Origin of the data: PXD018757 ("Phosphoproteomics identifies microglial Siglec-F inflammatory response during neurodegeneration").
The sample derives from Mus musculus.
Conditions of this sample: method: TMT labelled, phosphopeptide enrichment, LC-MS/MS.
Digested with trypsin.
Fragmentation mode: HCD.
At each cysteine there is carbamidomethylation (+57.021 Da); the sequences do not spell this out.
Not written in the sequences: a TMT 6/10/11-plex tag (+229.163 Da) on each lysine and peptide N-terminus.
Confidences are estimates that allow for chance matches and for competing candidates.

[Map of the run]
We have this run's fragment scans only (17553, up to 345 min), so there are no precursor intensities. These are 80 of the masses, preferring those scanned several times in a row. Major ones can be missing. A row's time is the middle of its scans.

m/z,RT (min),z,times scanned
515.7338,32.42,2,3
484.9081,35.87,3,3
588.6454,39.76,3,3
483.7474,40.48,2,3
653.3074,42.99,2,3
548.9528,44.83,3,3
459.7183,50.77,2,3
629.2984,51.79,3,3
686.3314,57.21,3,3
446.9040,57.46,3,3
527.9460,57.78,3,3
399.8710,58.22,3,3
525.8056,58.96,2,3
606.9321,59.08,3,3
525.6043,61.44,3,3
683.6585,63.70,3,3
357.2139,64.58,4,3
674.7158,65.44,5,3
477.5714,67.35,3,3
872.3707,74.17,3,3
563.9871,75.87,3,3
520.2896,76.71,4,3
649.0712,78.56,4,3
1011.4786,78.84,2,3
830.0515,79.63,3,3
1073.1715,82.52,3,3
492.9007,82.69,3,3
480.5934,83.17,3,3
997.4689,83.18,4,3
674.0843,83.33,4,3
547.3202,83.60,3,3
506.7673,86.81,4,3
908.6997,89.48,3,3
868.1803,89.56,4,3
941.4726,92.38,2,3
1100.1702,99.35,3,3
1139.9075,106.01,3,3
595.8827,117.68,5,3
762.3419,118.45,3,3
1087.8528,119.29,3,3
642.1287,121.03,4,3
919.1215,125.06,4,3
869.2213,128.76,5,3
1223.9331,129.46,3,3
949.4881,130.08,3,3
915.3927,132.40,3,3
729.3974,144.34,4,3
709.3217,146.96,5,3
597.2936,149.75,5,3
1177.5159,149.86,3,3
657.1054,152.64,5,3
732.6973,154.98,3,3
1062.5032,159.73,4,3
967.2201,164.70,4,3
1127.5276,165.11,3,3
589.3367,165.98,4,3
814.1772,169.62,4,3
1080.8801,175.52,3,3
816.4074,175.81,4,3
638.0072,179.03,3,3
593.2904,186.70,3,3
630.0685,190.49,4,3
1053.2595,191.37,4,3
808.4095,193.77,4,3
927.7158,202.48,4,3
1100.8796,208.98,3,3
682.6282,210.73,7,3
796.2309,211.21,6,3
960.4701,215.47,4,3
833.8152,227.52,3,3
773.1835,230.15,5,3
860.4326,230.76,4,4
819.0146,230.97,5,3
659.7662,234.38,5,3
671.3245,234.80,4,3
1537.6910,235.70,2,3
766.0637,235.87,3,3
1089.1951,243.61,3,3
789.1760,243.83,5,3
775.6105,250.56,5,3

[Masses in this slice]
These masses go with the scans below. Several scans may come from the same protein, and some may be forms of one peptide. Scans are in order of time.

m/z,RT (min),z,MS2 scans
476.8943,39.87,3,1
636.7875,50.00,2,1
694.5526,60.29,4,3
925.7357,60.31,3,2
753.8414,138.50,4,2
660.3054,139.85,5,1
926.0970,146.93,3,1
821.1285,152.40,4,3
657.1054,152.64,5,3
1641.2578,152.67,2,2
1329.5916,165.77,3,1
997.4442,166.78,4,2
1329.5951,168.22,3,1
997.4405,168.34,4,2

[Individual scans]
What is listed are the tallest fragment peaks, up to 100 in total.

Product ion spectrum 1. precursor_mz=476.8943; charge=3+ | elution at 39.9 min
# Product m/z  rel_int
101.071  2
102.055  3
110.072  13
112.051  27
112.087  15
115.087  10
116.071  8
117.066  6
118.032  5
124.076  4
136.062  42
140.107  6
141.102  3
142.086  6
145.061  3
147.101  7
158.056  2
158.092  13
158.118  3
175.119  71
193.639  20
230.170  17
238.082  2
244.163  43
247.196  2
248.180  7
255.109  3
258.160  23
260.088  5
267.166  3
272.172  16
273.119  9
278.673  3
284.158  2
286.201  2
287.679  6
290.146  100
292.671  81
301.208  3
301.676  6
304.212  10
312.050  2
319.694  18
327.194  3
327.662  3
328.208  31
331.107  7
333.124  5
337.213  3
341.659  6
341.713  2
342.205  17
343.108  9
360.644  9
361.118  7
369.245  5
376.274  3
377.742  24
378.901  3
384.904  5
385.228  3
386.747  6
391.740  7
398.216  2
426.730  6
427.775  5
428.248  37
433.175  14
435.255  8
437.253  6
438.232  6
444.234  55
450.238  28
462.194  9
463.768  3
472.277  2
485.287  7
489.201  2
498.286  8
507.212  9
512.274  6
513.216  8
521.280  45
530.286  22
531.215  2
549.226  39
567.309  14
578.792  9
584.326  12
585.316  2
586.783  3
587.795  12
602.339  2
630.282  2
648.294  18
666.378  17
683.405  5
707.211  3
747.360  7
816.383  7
Marked peaks:
| m/z | ion |
|---|---|
| 175.119 | y1 +R |
| 290.146 | y2 +D |
| 462.194 | y4 +GD |
| 549.226 | y5 +S |
| 648.294 | y6 +V |
| 747.360 | y7 +V |
| 193.639 | b1(2+) +R |
| 258.160 | b2(2+) +E |
| 341.659 | b3(2+) +S[Phospho] |
| 158.092 | y1-NH3 |
| 273.119 | y2-NH3 |
| 531.215 | y5-H2O |
| 630.282 | y6-H2O |
| 816.383 | y8-H3PO4 |
| 498.286 | b2-NH3 |
| 292.671 | b3-H3PO4(2+) |
| 683.405 | b4-H3PO4 |
| 342.205 | b4-H3PO4(2+) |
| 391.740 | b5-H3PO4(2+) |
| 435.255 | b6-H3PO4(2+) |
| 463.768 | b7-H3PO4(2+) |
| 521.280 | b8-H3PO4(2+) |
| 578.792 | b9-H3PO4(2+) |
| 444.234 | precursor-H3PO4(3+) |
| 117.066 | int SG-CO |
| 145.061 | int SG |
| 260.088 | int SGD |
| 102.055 | immonium E |
| 112.087 | immonium R-NH3 |
| 230.170 | intact tag |
Best hit: RES[Phospho]VVSGDDR, probability 0.99

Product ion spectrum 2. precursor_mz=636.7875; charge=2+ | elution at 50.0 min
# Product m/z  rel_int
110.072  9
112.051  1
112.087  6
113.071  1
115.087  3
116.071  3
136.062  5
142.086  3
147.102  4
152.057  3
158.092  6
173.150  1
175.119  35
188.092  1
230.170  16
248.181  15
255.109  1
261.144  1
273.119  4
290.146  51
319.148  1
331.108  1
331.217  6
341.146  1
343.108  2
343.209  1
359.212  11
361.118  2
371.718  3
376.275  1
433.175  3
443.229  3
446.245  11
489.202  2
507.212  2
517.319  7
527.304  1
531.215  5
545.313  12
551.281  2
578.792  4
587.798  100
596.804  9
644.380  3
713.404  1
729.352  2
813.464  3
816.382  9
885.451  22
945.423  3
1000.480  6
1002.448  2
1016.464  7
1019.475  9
Marked peaks:
| m/z | ion |
|---|---|
| 175.119 | y1 +R |
| 290.146 | y2 +D |
| 359.212 | b1 +E |
| 446.245 | b2 +S |
| 545.313 | b3 +V |
| 644.380 | b4 +V |
| 158.092 | y1-NH3 |
| 273.119 | y2-NH3 |
| 531.215 | y5-H3PO4 |
| 729.352 | y7-H3PO4 |
| 816.382 | y8-H3PO4 |
| 527.304 | b3-H2O |
| 713.404 | b5-H3PO4 |
| 885.451 | b7-H3PO4 |
| 1000.480 | b8-H3PO4 |
| 331.217 | a1 |
| 517.319 | a3 |
| 587.798 | precursor-H3PO4(2+) |
| 112.087 | immonium R-NH3 |
| 230.170 | intact tag |
Best hit: ESVVS[Phospho]GDDR, probability 0.99

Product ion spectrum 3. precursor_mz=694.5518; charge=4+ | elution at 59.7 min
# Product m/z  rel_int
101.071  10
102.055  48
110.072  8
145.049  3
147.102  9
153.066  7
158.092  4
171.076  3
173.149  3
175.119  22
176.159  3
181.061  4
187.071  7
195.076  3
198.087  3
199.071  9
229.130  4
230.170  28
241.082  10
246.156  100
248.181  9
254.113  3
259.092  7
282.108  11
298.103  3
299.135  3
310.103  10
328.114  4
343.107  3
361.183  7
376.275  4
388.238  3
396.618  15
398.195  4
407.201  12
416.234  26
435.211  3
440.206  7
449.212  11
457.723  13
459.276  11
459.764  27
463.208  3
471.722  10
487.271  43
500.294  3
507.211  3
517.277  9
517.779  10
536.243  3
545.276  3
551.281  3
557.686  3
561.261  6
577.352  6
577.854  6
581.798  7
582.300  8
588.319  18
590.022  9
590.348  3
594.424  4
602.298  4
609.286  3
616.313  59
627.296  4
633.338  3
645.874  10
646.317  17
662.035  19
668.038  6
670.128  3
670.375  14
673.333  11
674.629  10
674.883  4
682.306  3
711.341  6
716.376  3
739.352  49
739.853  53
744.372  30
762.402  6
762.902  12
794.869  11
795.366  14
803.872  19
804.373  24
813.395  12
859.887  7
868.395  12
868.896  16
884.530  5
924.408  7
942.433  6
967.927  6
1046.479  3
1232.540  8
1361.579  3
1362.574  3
Marked peaks:
| m/z | ion |
|---|---|
| 175.119 | y1 +R |
| 246.156 | y2 +A |
| 361.183 | y3 +D |
| 561.261 | y5 +AE |
| 459.764 | y6(2+) +K |
| 517.277 | y7(2+) +D |
| 581.798 | y8(2+) +E |
| 646.317 | y9(2+) +E |
| 739.352 | y11(2+) +GE |
| 803.872 | y12(2+) +E |
| 868.395 | y13(2+) +E |
| 416.234 | b2 +GE |
| 487.271 | b3 +A |
| 616.313 | b4 +E |
| 744.372 | b5 +Q |
| 158.092 | y1-NH3 |
| 229.130 | y2-NH3 |
| 794.869 | y12-H2O(2+) |
| 795.366 | y12-NH3(2+) |
| 859.887 | y13-NH3(2+) |
| 924.408 | y14-NH3(2+) |
| 813.395 | b6-H3PO4 |
| 942.433 | b7-H3PO4 |
| 388.238 | a2 |
| 459.276 | a3 |
| 588.319 | a4 |
| 716.376 | a5 |
| 187.071 | int EG |
| 241.082 | int EE-H2O |
| 259.092 | int EE |
| 101.071 | immonium Q |
| 102.055 | immonium E |
| 230.170 | intact tag |
| 517.779 | y7(2+)+i |
| 582.300 | y8(2+)+i |
| 739.853 | y11(2+)+i |
| 804.373 | y12(2+)+i |
| 868.896 | y13(2+)+i |
Best hit: GEAEQS[Phospho]EEEGEEEDKAEDAR, probability 0.99

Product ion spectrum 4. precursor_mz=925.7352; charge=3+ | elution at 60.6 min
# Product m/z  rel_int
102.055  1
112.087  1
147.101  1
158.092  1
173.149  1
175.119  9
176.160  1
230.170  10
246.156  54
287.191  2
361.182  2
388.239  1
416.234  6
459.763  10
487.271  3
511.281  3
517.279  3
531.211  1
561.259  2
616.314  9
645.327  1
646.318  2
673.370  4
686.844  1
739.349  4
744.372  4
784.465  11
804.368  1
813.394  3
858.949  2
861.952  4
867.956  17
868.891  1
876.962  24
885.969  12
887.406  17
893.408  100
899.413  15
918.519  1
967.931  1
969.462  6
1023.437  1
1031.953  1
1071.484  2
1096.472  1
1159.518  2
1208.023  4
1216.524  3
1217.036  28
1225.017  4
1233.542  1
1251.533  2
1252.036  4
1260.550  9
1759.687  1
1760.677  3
The same neutral mass as scan 3, at another charge. The peaks in common include scan 3's y1, y2, y3, y5, y6(2+), y7(2+), y9(2+) and y11(2+).
Marked peaks:
| m/z | ion |
|---|---|
| 175.119 | y1 +R |
| 246.156 | y2 +A |
| 361.182 | y3 +D |
| 561.259 | y5 +AE |
| 918.519 | y6 +K |
| 459.763 | y6(2+) |
| 517.279 | y7(2+) +D |
| 646.318 | y9(2+) +EE |
| 739.349 | y11(2+) +GE |
| 287.191 | b1 +G |
| 416.234 | b2 +E |
| 487.271 | b3 +A |
| 616.314 | b4 +E |
| 744.372 | b5 +Q |
| 158.092 | y1-NH3 |
| 813.394 | b6-H3PO4 |
| 1071.484 | b8-H3PO4 |
| 1759.687 | b14-H3PO4 |
| 1216.524 | b18-H3PO4(2+) |
| 388.239 | a2 |
| 673.370 | int EDKA |
| 102.055 | immonium E |
| 112.087 | immonium R-NH3 |
| 230.170 | intact tag |
Best hit: GEAEQS[Phospho]EEEGEEEDKAEDAR, probability 0.99

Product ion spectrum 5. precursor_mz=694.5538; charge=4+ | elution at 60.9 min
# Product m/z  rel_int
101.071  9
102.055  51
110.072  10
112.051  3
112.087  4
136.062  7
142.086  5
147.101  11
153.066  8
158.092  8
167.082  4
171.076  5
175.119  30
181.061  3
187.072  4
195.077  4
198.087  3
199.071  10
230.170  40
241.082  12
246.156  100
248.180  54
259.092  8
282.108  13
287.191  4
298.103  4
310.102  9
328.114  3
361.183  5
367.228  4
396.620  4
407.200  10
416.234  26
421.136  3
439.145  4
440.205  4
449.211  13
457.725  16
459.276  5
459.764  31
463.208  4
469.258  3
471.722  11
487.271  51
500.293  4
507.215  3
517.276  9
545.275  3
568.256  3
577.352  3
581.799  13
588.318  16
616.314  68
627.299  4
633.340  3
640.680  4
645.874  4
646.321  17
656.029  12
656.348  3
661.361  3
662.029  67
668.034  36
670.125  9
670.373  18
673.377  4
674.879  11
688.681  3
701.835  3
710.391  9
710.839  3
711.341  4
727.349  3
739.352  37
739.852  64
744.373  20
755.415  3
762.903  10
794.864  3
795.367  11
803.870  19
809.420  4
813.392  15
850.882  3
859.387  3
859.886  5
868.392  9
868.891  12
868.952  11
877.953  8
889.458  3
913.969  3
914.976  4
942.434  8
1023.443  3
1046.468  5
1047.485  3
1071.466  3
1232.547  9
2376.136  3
Same neutral mass as scan 4, at another charge and at about the same time. Shared peaks include that scan's b5, y1, y2, y3, y6(2+), y7(2+), y9(2+) and y11(2+).
Marked peaks:
| m/z | ion |
|---|---|
| 175.119 | y1 +R |
| 246.156 | y2 +A |
| 361.183 | y3 +D |
| 459.764 | y6(2+) +KAE |
| 517.276 | y7(2+) +D |
| 581.799 | y8(2+) +E |
| 646.321 | y9(2+) +E |
| 710.839 | y10(2+) +E |
| 739.352 | y11(2+) +G |
| 803.870 | y12(2+) +E |
| 868.392 | y13(2+) +E |
| 287.191 | b1 +G |
| 416.234 | b2 +E |
| 487.271 | b3 +A |
| 616.314 | b4 +E |
| 744.373 | b5 +Q |
| 158.092 | y1-NH3 |
| 701.835 | y10-H2O(2+) |
| 794.864 | y12-H2O(2+) |
| 859.387 | y13-H2O(2+) |
| 859.886 | y13-NH3(2+) |
| 469.258 | b3-H2O |
| 727.349 | b5-NH3 |
| 813.392 | b6-H3PO4 |
| 942.434 | b7-H3PO4 |
| 459.276 | a3 |
| 588.318 | a4 |
| 187.072 | int EG |
| 241.082 | int EE-H2O |
| 259.092 | int EE |
| 101.071 | immonium Q |
| 102.055 | immonium E |
| 112.087 | immonium R-NH3 |
| 230.170 | intact tag |
| 711.341 | y10(2+)+i |
| 739.852 | y11(2+)+i |
| 868.891 | y13(2+)+i |
Best hit: GEAEQS[Phospho]EEEGEEEDKAEDAR, probability 0.99

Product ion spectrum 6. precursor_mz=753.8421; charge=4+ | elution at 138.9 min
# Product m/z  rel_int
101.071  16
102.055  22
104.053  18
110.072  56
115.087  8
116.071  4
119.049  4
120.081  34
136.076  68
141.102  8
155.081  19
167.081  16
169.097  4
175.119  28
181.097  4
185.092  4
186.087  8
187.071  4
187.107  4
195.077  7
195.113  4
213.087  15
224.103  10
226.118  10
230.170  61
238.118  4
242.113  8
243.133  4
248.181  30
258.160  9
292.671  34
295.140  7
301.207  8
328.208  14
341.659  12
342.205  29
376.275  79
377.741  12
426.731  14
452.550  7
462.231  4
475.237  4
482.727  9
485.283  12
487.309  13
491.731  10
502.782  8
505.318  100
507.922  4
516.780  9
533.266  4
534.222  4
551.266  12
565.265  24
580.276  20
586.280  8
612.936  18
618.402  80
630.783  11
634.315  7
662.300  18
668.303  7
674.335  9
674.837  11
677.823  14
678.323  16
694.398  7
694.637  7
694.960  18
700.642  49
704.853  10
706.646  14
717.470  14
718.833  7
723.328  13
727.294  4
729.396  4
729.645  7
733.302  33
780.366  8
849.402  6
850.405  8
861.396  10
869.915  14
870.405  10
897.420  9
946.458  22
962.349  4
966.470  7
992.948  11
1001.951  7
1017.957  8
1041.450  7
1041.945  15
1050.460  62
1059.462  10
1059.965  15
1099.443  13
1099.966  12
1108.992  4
Marked peaks:
| m/z | ion |
|---|---|
| 376.275 | y1 +K |
| 505.318 | y2 +E |
| 618.402 | y3 +L |
| 717.470 | y4 +V |
| 897.420 | y13(2+) |
| 258.160 | b2(2+) +RE |
| 341.659 | b3(2+) +S[Phospho] |
| 487.309 | y2-H2O |
| 1017.957 | y16-H3PO4(2+) |
| 292.671 | b3-H3PO4(2+) |
| 342.205 | b4-H3PO4(2+) |
| 475.237 | b6-H3PO4(2+) |
| 1099.443 | b17-H3PO4(2+) |
| 102.055 | immonium E |
| 104.053 | immonium M |
| 230.170 | intact tag |
Best hit: RES[Phospho]VVS[Phospho]GDDRAEEDMDDVLEK, probability 0.99

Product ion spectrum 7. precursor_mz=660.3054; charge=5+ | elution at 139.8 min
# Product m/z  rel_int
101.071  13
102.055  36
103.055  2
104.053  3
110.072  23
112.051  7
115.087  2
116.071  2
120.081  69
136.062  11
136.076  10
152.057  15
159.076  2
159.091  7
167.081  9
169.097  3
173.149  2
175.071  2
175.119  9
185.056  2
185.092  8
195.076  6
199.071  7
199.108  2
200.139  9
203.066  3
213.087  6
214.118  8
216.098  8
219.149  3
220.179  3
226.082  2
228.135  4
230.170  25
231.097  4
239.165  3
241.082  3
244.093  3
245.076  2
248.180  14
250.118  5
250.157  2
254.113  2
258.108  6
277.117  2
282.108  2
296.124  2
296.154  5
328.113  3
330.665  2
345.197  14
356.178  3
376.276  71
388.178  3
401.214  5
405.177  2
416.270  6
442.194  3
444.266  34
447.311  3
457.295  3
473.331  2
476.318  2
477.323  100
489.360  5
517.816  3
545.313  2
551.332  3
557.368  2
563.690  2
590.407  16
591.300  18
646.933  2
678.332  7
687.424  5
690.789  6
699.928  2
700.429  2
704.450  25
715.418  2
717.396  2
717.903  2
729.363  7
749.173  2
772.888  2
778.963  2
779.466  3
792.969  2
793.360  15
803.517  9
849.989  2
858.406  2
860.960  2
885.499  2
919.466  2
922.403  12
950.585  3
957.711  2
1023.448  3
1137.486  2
Marked peaks:
| m/z | ion |
|---|---|
| 376.276 | y1 +K |
| 477.323 | y2 +T |
| 239.165 | y2(2+) |
| 590.407 | y3 +I |
| 704.450 | y4 +N |
| 803.517 | y5 +V |
| 950.585 | y6 +F |
| 345.197 | b1 +D |
| 444.266 | b2 +V |
| 591.300 | b3 +M[Oxidation] |
| 678.332 | b4 +S |
| 793.360 | b5 +D |
| 922.403 | b6 +E |
| 1023.448 | b7 +T |
| 1137.486 | b8 +N |
| 687.424 | y4-NH3 |
| 729.363 | b5-CH4SO |
| 858.406 | b6-CH4SO |
| 416.270 | a2 |
| 167.081 | int PS-H2O |
| 175.071 | int SD-CO |
| 185.056 | int SD-H2O |
| 185.092 | int PS |
| 200.139 | int NI-CO |
| 203.066 | int SD |
| 213.087 | int ET-H2O |
| 214.118 | int VN |
| 216.098 | int TN |
| 226.082 | int NE-H2O |
| 228.135 | int NI |
| 231.097 | int ET |
| 244.093 | int NE |
| 245.076 | int DE |
| 258.108 | int QE |
| 277.117 | int EF |
| 405.177 | int QEF |
| 442.194 | int PSQE |
| 101.071 | immonium Q |
| 102.055 | immonium E |
| 104.053 | immonium M |
| 120.081 | immonium F |
| 230.170 | intact tag |
Best hit: DVM[Oxidation]SDETNNEETES[Phospho]PSQEFVNITK, probability 0.75; DVM[Oxidation]SDETNNEETESPS[Phospho]QEFVNITK, probability 0.15; DVM[Oxidation]SDETNNEET[Phospho]ESPSQEFVNITK, probability 0.10
The fragments leave the site open.

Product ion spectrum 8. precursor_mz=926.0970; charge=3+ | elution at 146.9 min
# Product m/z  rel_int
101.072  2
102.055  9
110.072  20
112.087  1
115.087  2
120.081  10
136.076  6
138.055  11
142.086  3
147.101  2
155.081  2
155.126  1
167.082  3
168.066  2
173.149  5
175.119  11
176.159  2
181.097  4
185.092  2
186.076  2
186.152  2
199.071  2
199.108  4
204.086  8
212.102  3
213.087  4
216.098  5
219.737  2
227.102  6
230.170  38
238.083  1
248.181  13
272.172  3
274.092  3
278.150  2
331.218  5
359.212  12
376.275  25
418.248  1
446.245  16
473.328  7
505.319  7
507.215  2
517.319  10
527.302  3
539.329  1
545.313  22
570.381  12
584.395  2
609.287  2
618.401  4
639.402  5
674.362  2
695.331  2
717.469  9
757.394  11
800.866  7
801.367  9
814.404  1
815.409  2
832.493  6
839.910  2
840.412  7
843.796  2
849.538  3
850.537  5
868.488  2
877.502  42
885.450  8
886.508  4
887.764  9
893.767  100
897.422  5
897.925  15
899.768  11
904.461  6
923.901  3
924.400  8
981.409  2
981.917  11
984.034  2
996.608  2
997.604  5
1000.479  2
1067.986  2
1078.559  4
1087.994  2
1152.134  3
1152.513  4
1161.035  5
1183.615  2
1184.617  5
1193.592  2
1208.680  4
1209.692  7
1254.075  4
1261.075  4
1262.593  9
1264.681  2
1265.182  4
Compared with scan 6, the neutral mass is about 236.07 Da lighter. Shared peaks include that scan's y1, y2, y3, y4 and y13(2+).
Marked peaks:
| m/z | ion |
|---|---|
| 376.275 | y1 +K |
| 505.319 | y2 +E |
| 618.401 | y3 +L |
| 717.469 | y4 +V |
| 832.493 | y5 +D |
| 1078.559 | y7 +MD |
| 1193.592 | y8 +D |
| 839.910 | y12(2+) |
| 897.422 | y13(2+) +D |
| 359.212 | b1 +E |
| 446.245 | b2 +S |
| 545.313 | b3 +V |
| 527.302 | b3-H2O |
| 885.450 | b7-H3PO4 |
| 1000.479 | b8-H3PO4 |
| 800.866 | b13-H3PO4(2+) |
| 923.901 | b15-H3PO4(2+) |
| 981.409 | b16-H3PO4(2+) |
| 331.218 | a1 |
| 418.248 | a2 |
| 517.319 | a3 |
| 102.055 | immonium E |
| 112.087 | immonium R-NH3 |
| 230.170 | intact tag |
| 801.367 | b13-H3PO4(2+)+i |
Best hit: ESVVS[Phospho]GDDRAEEDMDDVLEK, probability 0.99

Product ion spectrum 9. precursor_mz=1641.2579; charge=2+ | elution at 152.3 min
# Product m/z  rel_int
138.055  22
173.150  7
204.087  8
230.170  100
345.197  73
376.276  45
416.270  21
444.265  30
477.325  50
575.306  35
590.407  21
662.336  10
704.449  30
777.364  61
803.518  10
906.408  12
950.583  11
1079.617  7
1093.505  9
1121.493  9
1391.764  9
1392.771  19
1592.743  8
Marked peaks:
| m/z | ion |
|---|---|
| 376.276 | y1 +K |
| 477.325 | y2 +T |
| 590.407 | y3 +I |
| 704.449 | y4 +N |
| 803.518 | y5 +V |
| 950.583 | y6 +F |
| 1391.764 | y10 |
| 345.197 | b1 +D |
| 444.265 | b2 +V |
| 575.306 | b3 +M |
| 662.336 | b4 +S |
| 777.364 | b5 +D |
| 906.408 | b6 +E |
| 1121.493 | b8 +TN |
| 416.270 | a2 |
| 1093.505 | a8 |
| 230.170 | intact tag |
Best hit: DVMSDETNNEETES[Phospho]PSQEFVNITK, probability 0.75; DVMSDETNNEET[Phospho]ESPSQEFVNITK, probability 0.15
The fragments leave the site open.

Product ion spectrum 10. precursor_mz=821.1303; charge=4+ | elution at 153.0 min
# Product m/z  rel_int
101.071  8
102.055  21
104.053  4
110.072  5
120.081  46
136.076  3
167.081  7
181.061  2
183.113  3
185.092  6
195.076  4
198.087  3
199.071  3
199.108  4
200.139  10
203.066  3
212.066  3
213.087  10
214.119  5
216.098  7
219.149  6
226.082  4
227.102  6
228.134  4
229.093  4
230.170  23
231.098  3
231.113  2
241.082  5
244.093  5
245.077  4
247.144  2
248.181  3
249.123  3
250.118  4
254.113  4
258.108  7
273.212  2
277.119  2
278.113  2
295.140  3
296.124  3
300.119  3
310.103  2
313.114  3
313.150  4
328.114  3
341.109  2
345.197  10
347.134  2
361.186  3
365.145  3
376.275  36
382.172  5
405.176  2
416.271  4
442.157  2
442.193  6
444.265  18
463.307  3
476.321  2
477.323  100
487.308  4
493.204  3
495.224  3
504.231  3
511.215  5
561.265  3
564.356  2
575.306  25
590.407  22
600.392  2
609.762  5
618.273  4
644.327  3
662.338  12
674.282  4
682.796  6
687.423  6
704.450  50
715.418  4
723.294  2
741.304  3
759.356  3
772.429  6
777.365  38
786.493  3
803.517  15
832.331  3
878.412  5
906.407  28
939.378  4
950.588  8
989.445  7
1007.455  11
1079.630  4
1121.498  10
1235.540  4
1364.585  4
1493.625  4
Marked peaks:
| m/z | ion |
|---|---|
| 376.275 | y1 +K |
| 477.323 | y2 +T |
| 590.407 | y3 +I |
| 704.450 | y4 +N |
| 803.517 | y5 +V |
| 950.588 | y6 +F |
| 1079.630 | y7 +E |
| 345.197 | b1 +D |
| 444.265 | b2 +V |
| 575.306 | b3 +M |
| 662.338 | b4 +S |
| 777.365 | b5 +D |
| 906.407 | b6 +E |
| 1007.455 | b7 +T |
| 1121.498 | b8 +N |
| 1235.540 | b9 +N |
| 1364.585 | b10 +E |
| 1493.625 | b11 +E |
| 687.423 | y4-NH3 |
| 786.493 | y5-NH3 |
| 644.327 | b4-H2O |
| 759.356 | b5-H2O |
| 989.445 | b7-H2O |
| 416.271 | a2 |
| 878.412 | a6 |
| 167.081 | int PS-H2O |
| 185.092 | int PS |
| 198.087 | int TN-H2O |
| 200.139 | int NI-CO |
| 203.066 | int SD |
| 213.087 | int ET-H2O |
| 214.119 | int VN |
| 216.098 | int TN |
| 219.149 | int FV-CO |
| 226.082 | int NE-H2O |
| 228.134 | int NI |
| 229.093 | int NN |
| 231.098 | int ET |
| 244.093 | int NE |
| 245.077 | int DE |
| 247.144 | int FV |
| 249.123 | int EF-CO |
| 258.108 | int QE |
| 277.119 | int EF |
| 295.140 | int PSQ-H2O |
| 313.150 | int PSQ |
| 361.186 | int FVN |
| 405.176 | int QEF |
| 442.193 | int PSQE |
| 101.071 | immonium Q |
| 102.055 | immonium E |
| 104.053 | immonium M |
| 120.081 | immonium F |
| 230.170 | intact tag |
Best hit: DVMSDETNNEETES[Phospho]PSQEFVNITK, probability 0.75; DVMSDETNNEETESPS[Phospho]QEFVNITK, probability 0.10; DVMSDETNNEET[Phospho]ESPSQEFVNITK, probability 0.10
The fragments leave the site open.

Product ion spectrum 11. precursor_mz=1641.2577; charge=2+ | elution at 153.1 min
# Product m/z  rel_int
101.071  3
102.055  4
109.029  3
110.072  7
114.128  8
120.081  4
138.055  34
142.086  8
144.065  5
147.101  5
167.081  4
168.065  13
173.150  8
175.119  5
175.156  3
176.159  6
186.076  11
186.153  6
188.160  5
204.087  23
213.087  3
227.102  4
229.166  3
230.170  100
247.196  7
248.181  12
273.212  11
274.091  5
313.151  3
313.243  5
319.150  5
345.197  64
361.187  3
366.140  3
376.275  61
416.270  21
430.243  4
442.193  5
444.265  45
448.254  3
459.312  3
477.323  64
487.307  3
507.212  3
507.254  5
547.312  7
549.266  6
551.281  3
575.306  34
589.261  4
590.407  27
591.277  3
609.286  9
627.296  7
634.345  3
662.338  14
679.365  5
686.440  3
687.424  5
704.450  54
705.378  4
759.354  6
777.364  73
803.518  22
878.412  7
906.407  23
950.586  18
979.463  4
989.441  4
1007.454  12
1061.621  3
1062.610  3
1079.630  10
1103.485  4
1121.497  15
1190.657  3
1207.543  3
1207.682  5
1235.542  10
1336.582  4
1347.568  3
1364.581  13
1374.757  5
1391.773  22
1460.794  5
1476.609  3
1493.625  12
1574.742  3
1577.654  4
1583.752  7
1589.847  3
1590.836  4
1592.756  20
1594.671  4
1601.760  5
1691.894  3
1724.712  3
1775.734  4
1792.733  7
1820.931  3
Marked peaks:
| m/z | ion |
|---|---|
| 376.275 | y1 +K |
| 477.323 | y2 +T |
| 590.407 | y3 +I |
| 704.450 | y4 +N |
| 803.518 | y5 +V |
| 950.586 | y6 +F |
| 1079.630 | y7 +E |
| 1207.682 | y8 +Q |
| 1391.773 | y10 +PS |
| 345.197 | b1 +D |
| 444.265 | b2 +V |
| 575.306 | b3 +M |
| 662.338 | b4 +S |
| 777.364 | b5 +D |
| 906.407 | b6 +E |
| 1007.454 | b7 +T |
| 1121.497 | b8 +N |
| 1235.542 | b9 +N |
| 1364.581 | b10 +E |
| 1493.625 | b11 +E |
| 1594.671 | b12 +T |
| 459.312 | y2-H2O |
| 686.440 | y4-H2O |
| 687.424 | y4-NH3 |
| 1061.621 | y7-H2O |
| 1062.610 | y7-NH3 |
| 1190.657 | y8-NH3 |
| 1374.757 | y10-NH3 |
| 1460.794 | y11-H3PO4 |
| 1589.847 | y12-H3PO4 |
| 759.354 | b5-H2O |
| 989.441 | b7-H2O |
| 1103.485 | b8-H2O |
| 1347.568 | b10-NH3 |
| 1476.609 | b11-NH3 |
| 1577.654 | b12-NH3 |
| 1792.733 | b14-H3PO4 |
| 416.270 | a2 |
| 547.312 | a3 |
| 634.345 | a4 |
| 878.412 | a6 |
| 979.463 | a7 |
| 1207.543 | a9 |
| 1336.582 | a10 |
| 313.151 | int PSQ |
| 361.187 | int FVN |
| 442.193 | int PSQE |
| 589.261 | int PSQEF |
| 101.071 | immonium Q |
| 102.055 | immonium E |
| 120.081 | immonium F |
| 230.170 | intact tag |
Best hit: DVMSDETNNEETES[Phospho]PSQEFVNITK, probability 0.99

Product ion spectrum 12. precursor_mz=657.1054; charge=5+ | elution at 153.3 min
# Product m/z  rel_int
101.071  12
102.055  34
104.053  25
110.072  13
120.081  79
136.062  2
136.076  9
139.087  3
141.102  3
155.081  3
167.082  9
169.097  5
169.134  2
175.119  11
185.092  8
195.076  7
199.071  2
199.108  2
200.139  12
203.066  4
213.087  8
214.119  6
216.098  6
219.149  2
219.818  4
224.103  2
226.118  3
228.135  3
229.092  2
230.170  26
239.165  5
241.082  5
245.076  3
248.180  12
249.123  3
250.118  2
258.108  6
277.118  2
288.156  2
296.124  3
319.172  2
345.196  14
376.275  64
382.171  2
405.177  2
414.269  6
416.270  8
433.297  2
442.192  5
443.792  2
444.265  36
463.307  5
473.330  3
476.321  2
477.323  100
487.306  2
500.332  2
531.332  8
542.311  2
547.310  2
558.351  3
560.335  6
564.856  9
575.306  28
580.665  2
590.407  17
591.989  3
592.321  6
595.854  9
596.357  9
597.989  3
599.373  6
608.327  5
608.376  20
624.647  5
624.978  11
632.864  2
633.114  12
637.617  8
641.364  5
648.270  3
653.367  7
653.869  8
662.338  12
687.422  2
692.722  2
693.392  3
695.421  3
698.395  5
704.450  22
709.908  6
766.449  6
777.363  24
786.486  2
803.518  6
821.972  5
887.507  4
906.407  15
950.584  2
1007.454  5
Same neutral mass as scan 11, in a different charge state and at about the same time. Shared peaks include scan 11's b6, b7, y1, y2, y3, y4, y5 and y6.
Marked peaks:
| m/z | ion |
|---|---|
| 376.275 | y1 +K |
| 477.323 | y2 +T |
| 239.165 | y2(2+) |
| 590.407 | y3 +I |
| 704.450 | y4 +N |
| 803.518 | y5 +V |
| 950.584 | y6 +F |
| 345.196 | b1 +D |
| 444.265 | b2 +V |
| 575.306 | b3 +M |
| 662.338 | b4 +S |
| 777.363 | b5 +D |
| 906.407 | b6 +E |
| 1007.454 | b7 +T |
| 687.422 | y4-NH3 |
| 786.486 | y5-NH3 |
| 416.270 | a2 |
| 547.310 | a3 |
| 167.082 | int PS-H2O |
| 185.092 | int PS |
| 200.139 | int NI-CO |
| 203.066 | int SD |
| 214.119 | int VN |
| 216.098 | int TN |
| 228.135 | int NI |
| 229.092 | int NN |
| 245.076 | int DE |
| 249.123 | int EF-CO |
| 258.108 | int QE |
| 277.118 | int EF |
| 405.177 | int QEF |
| 442.192 | int PSQE |
| 101.071 | immonium Q |
| 102.055 | immonium E |
| 104.053 | immonium M |
| 120.081 | immonium F |
| 230.170 | intact tag |
Best hit: DVMSDETNNEETES[Phospho]PSQEFVNITK, probability 0.75; DVMSDETNNEETESPS[Phospho]QEFVNITK, probability 0.15; DVMSDETNNEET[Phospho]ESPSQEFVNITK, probability 0.10
The fragments leave the site open.

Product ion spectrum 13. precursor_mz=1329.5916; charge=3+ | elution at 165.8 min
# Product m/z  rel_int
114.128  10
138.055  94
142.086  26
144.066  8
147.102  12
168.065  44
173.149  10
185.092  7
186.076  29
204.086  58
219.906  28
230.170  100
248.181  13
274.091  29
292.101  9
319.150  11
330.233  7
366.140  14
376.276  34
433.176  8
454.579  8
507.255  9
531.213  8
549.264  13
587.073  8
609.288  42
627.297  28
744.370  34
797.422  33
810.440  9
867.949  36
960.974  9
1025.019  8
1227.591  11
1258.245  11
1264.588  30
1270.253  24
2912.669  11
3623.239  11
Marked peaks:
| m/z | ion |
|---|---|
| 376.276 | y1 +K |
| 797.422 | y4 +YEE |
| 744.370 | b5 |
| 810.440 | b10(2+) |
| 867.949 | b11(2+) +D |
| 960.974 | b13(2+) +EG |
| 1025.019 | b15(2+) +AG |
| 1227.591 | b18(2+) +FEE |
| 330.233 | a1 |
| 230.170 | intact tag |
Best hit: QGVDDIEKFEDEGAGFEES[Phospho]S[Phospho]ETGDYEEK, probability 0.35; QGVDDIEKFEDEGAGFEESS[Phospho]ET[Phospho]GDYEEK, probability 0.25; QGVDDIEKFEDEGAGFEES[Phospho]SET[Phospho]GDYEEK, probability 0.25
The fragments leave the site open.

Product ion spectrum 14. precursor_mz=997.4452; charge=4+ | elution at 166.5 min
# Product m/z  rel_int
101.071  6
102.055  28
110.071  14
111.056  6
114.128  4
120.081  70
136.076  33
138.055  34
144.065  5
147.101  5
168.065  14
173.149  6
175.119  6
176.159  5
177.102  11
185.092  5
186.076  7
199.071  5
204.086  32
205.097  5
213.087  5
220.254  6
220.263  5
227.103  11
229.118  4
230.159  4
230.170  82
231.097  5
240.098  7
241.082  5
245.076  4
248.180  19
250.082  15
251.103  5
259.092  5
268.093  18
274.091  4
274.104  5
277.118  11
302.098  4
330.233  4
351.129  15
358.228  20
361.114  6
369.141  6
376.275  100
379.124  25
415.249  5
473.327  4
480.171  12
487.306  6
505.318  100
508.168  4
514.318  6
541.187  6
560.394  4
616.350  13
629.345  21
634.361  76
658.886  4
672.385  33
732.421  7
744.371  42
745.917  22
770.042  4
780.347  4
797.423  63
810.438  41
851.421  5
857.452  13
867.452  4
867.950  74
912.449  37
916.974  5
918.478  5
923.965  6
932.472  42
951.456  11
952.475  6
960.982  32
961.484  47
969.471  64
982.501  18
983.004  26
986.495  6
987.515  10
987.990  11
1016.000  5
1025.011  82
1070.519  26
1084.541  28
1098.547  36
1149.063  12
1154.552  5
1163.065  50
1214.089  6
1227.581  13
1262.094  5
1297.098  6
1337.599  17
Marked peaks:
| m/z | ion |
|---|---|
| 376.275 | y1 +K |
| 505.318 | y2 +E |
| 634.361 | y3 +E |
| 797.423 | y4 +Y |
| 912.449 | y5 +D |
| 969.471 | y6 +G |
| 1070.519 | y7 +T |
| 358.228 | b1 +Q |
| 415.249 | b2 +G |
| 514.318 | b3 +V |
| 629.345 | b4 +D |
| 744.371 | b5 +D |
| 857.452 | b6 +I |
| 986.495 | b7 +E |
| 672.385 | b8(2+) +K |
| 745.917 | b9(2+) +F |
| 810.438 | b10(2+) +E |
| 867.950 | b11(2+) +D |
| 932.472 | b12(2+) +E |
| 960.982 | b13(2+) +G |
| 1025.011 | b15(2+) +AG |
| 1098.547 | b16(2+) +F |
| 1163.065 | b17(2+) +E |
| 1227.581 | b18(2+) +E |
| 487.306 | y2-H2O |
| 616.350 | y3-H2O |
| 951.456 | y6-H2O |
| 923.965 | b12-NH3(2+) |
| 952.475 | b13-NH3(2+) |
| 987.990 | b14-NH3(2+) |
| 1016.000 | b15-H2O(2+) |
| 1154.552 | b17-NH3(2+) |
| 1262.094 | b19-H3PO4(2+) |
| 330.233 | a1 |
| 177.102 | int GF-CO |
| 205.097 | int GF |
| 213.087 | int ET-H2O |
| 229.118 | int DI |
| 231.097 | int ET |
| 241.082 | int EE-H2O |
| 245.076 | int ED |
| 259.092 | int EE |
| 274.104 | int TGD |
| 277.118 | int FE |
| 302.098 | int DEG |
| 101.071 | immonium Q |
| 102.055 | immonium E |
| 120.081 | immonium F |
| 136.076 | immonium Y |
| 230.170 | intact tag |
| 961.484 | b13(2+)+i |
Best hit: QGVDDIEKFEDEGAGFEES[Phospho]S[Phospho]ETGDYEEK, probability 0.98

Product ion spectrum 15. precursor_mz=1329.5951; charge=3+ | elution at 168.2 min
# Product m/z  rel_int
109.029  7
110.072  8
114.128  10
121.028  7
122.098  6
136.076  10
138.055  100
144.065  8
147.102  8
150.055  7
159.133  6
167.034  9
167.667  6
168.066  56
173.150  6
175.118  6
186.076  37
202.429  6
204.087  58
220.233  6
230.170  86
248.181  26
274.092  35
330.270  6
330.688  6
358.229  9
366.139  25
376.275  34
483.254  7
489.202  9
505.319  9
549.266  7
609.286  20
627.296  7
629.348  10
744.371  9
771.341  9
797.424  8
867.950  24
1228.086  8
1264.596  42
Marked peaks:
| m/z | ion |
|---|---|
| 376.275 | y1 +K |
| 505.319 | y2 +E |
| 797.424 | y4 +YE |
| 358.229 | b1 +Q |
| 629.348 | b4 +GVD |
| 744.371 | b5 +D |
| 867.950 | b11(2+) |
| 136.076 | immonium Y |
| 230.170 | intact tag |
Best hit: QGVDDIEKFEDEGAGFEES[Phospho]S[Phospho]ETGDYEEK, probability 0.30; QGVDDIEKFEDEGAGFEESS[Phospho]ET[Phospho]GDYEEK, probability 0.25; QGVDDIEKFEDEGAGFEES[Phospho]SET[Phospho]GDYEEK, probability 0.25; other, probability 0.20
The fragments leave the site open.

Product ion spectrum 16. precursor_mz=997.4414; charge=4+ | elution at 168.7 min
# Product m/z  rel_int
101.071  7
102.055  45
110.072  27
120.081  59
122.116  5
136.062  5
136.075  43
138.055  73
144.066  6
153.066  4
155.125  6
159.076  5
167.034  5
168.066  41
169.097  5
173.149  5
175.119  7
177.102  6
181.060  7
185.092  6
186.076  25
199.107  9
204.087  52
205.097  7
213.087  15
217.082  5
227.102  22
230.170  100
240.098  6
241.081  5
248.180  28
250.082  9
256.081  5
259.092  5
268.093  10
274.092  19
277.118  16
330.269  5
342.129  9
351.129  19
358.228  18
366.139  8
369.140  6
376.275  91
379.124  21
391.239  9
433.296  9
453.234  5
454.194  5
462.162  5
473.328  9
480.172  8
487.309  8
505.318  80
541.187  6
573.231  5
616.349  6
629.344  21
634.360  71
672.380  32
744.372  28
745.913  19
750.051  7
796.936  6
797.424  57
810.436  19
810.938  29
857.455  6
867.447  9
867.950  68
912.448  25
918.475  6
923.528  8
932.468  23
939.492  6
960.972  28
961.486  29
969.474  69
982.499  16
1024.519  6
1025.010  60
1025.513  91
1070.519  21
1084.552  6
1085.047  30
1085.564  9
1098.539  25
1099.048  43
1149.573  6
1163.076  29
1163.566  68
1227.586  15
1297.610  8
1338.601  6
Same precursor as scan 14, but 2 min later. Shared peaks include that scan's b18(2+), y1, y2, y3, y4, y5, y6 and y7.
Marked peaks:
| m/z | ion |
|---|---|
| 376.275 | y1 +K |
| 505.318 | y2 +E |
| 634.360 | y3 +E |
| 797.424 | y4 +Y |
| 912.448 | y5 +D |
| 969.474 | y6 +G |
| 1070.519 | y7 +T |
| 358.228 | b1 +Q |
| 629.344 | b4 +GVD |
| 744.372 | b5 +D |
| 857.455 | b6 +I |
| 672.380 | b8(2+) +EK |
| 745.913 | b9(2+) +F |
| 810.436 | b10(2+) +E |
| 867.950 | b11(2+) +D |
| 932.468 | b12(2+) +E |
| 960.972 | b13(2+) +G |
| 1025.010 | b15(2+) +AG |
| 1098.539 | b16(2+) +F |
| 1163.076 | b17(2+) +E |
| 1227.586 | b18(2+) +E |
| 487.309 | y2-H2O |
| 616.349 | y3-H2O |
| 159.076 | int TG |
| 177.102 | int GF-CO |
| 205.097 | int GF |
| 241.081 | int EE-H2O |
| 259.092 | int EE |
| 277.118 | int FE |
| 101.071 | immonium Q |
| 102.055 | immonium E |
| 120.081 | immonium F |
| 136.075 | immonium Y |
| 230.170 | intact tag |
| 810.938 | b10(2+)+i |
| 1025.513 | b15(2+)+i |
| 1099.048 | b16(2+)+i |
Best hit: QGVDDIEKFEDEGAGFEES[Phospho]S[Phospho]ETGDYEEK, probability 0.95

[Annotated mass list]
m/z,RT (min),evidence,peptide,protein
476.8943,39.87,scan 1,RES[Phospho]VVSGDDR,Map1b
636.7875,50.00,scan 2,ESVVS[Phospho]GDDR,Map1b
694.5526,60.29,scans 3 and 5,GEAEQS[Phospho]EEEGEEEDKAEDAR,Map1b
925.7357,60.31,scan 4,GEAEQS[Phospho]EEEGEEEDKAEDAR,Map1b
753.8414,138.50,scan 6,RES[Phospho]VVS[Phospho]GDDRAEEDMDDVLEK,Map1b
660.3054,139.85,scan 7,DVM[Oxidation]SDETNNEETES[Phospho]PSQEFVNITK (site uncertain),Map1b
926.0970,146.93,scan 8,ESVVS[Phospho]GDDRAEEDMDDVLEK,Map1b
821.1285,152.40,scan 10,DVMSDETNNEETES[Phospho]PSQEFVNITK (site uncertain),Map1b
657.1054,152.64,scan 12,DVMSDETNNEETES[Phospho]PSQEFVNITK (site uncertain),Map1b
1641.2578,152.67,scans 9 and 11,DVMSDETNNEETES[Phospho]PSQEFVNITK,Map1b
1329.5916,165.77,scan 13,QGVDDIEKFEDEGAGFEES[Phospho]S[Phospho]ETGDYEEK (site uncertain),Map1b
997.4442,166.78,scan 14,QGVDDIEKFEDEGAGFEES[Phospho]S[Phospho]ETGDYEEK,Map1b
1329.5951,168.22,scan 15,QGVDDIEKFEDEGAGFEES[Phospho]S[Phospho]ETGDYEEK (site uncertain),Map1b
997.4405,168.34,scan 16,QGVDDIEKFEDEGAGFEES[Phospho]S[Phospho]ETGDYEEK,Map1b

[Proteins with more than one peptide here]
- Scans 1, 2, 3, 4, 5, 6, 7, 8, 9, 10, 11, 12, 13, 14, 15 and 16: 7 peptides of Microtubule-associated protein 1B (Map1b, P14873). These scans cover residues 915-942, 987-1027 and 1138-1161 of its 2464 residues.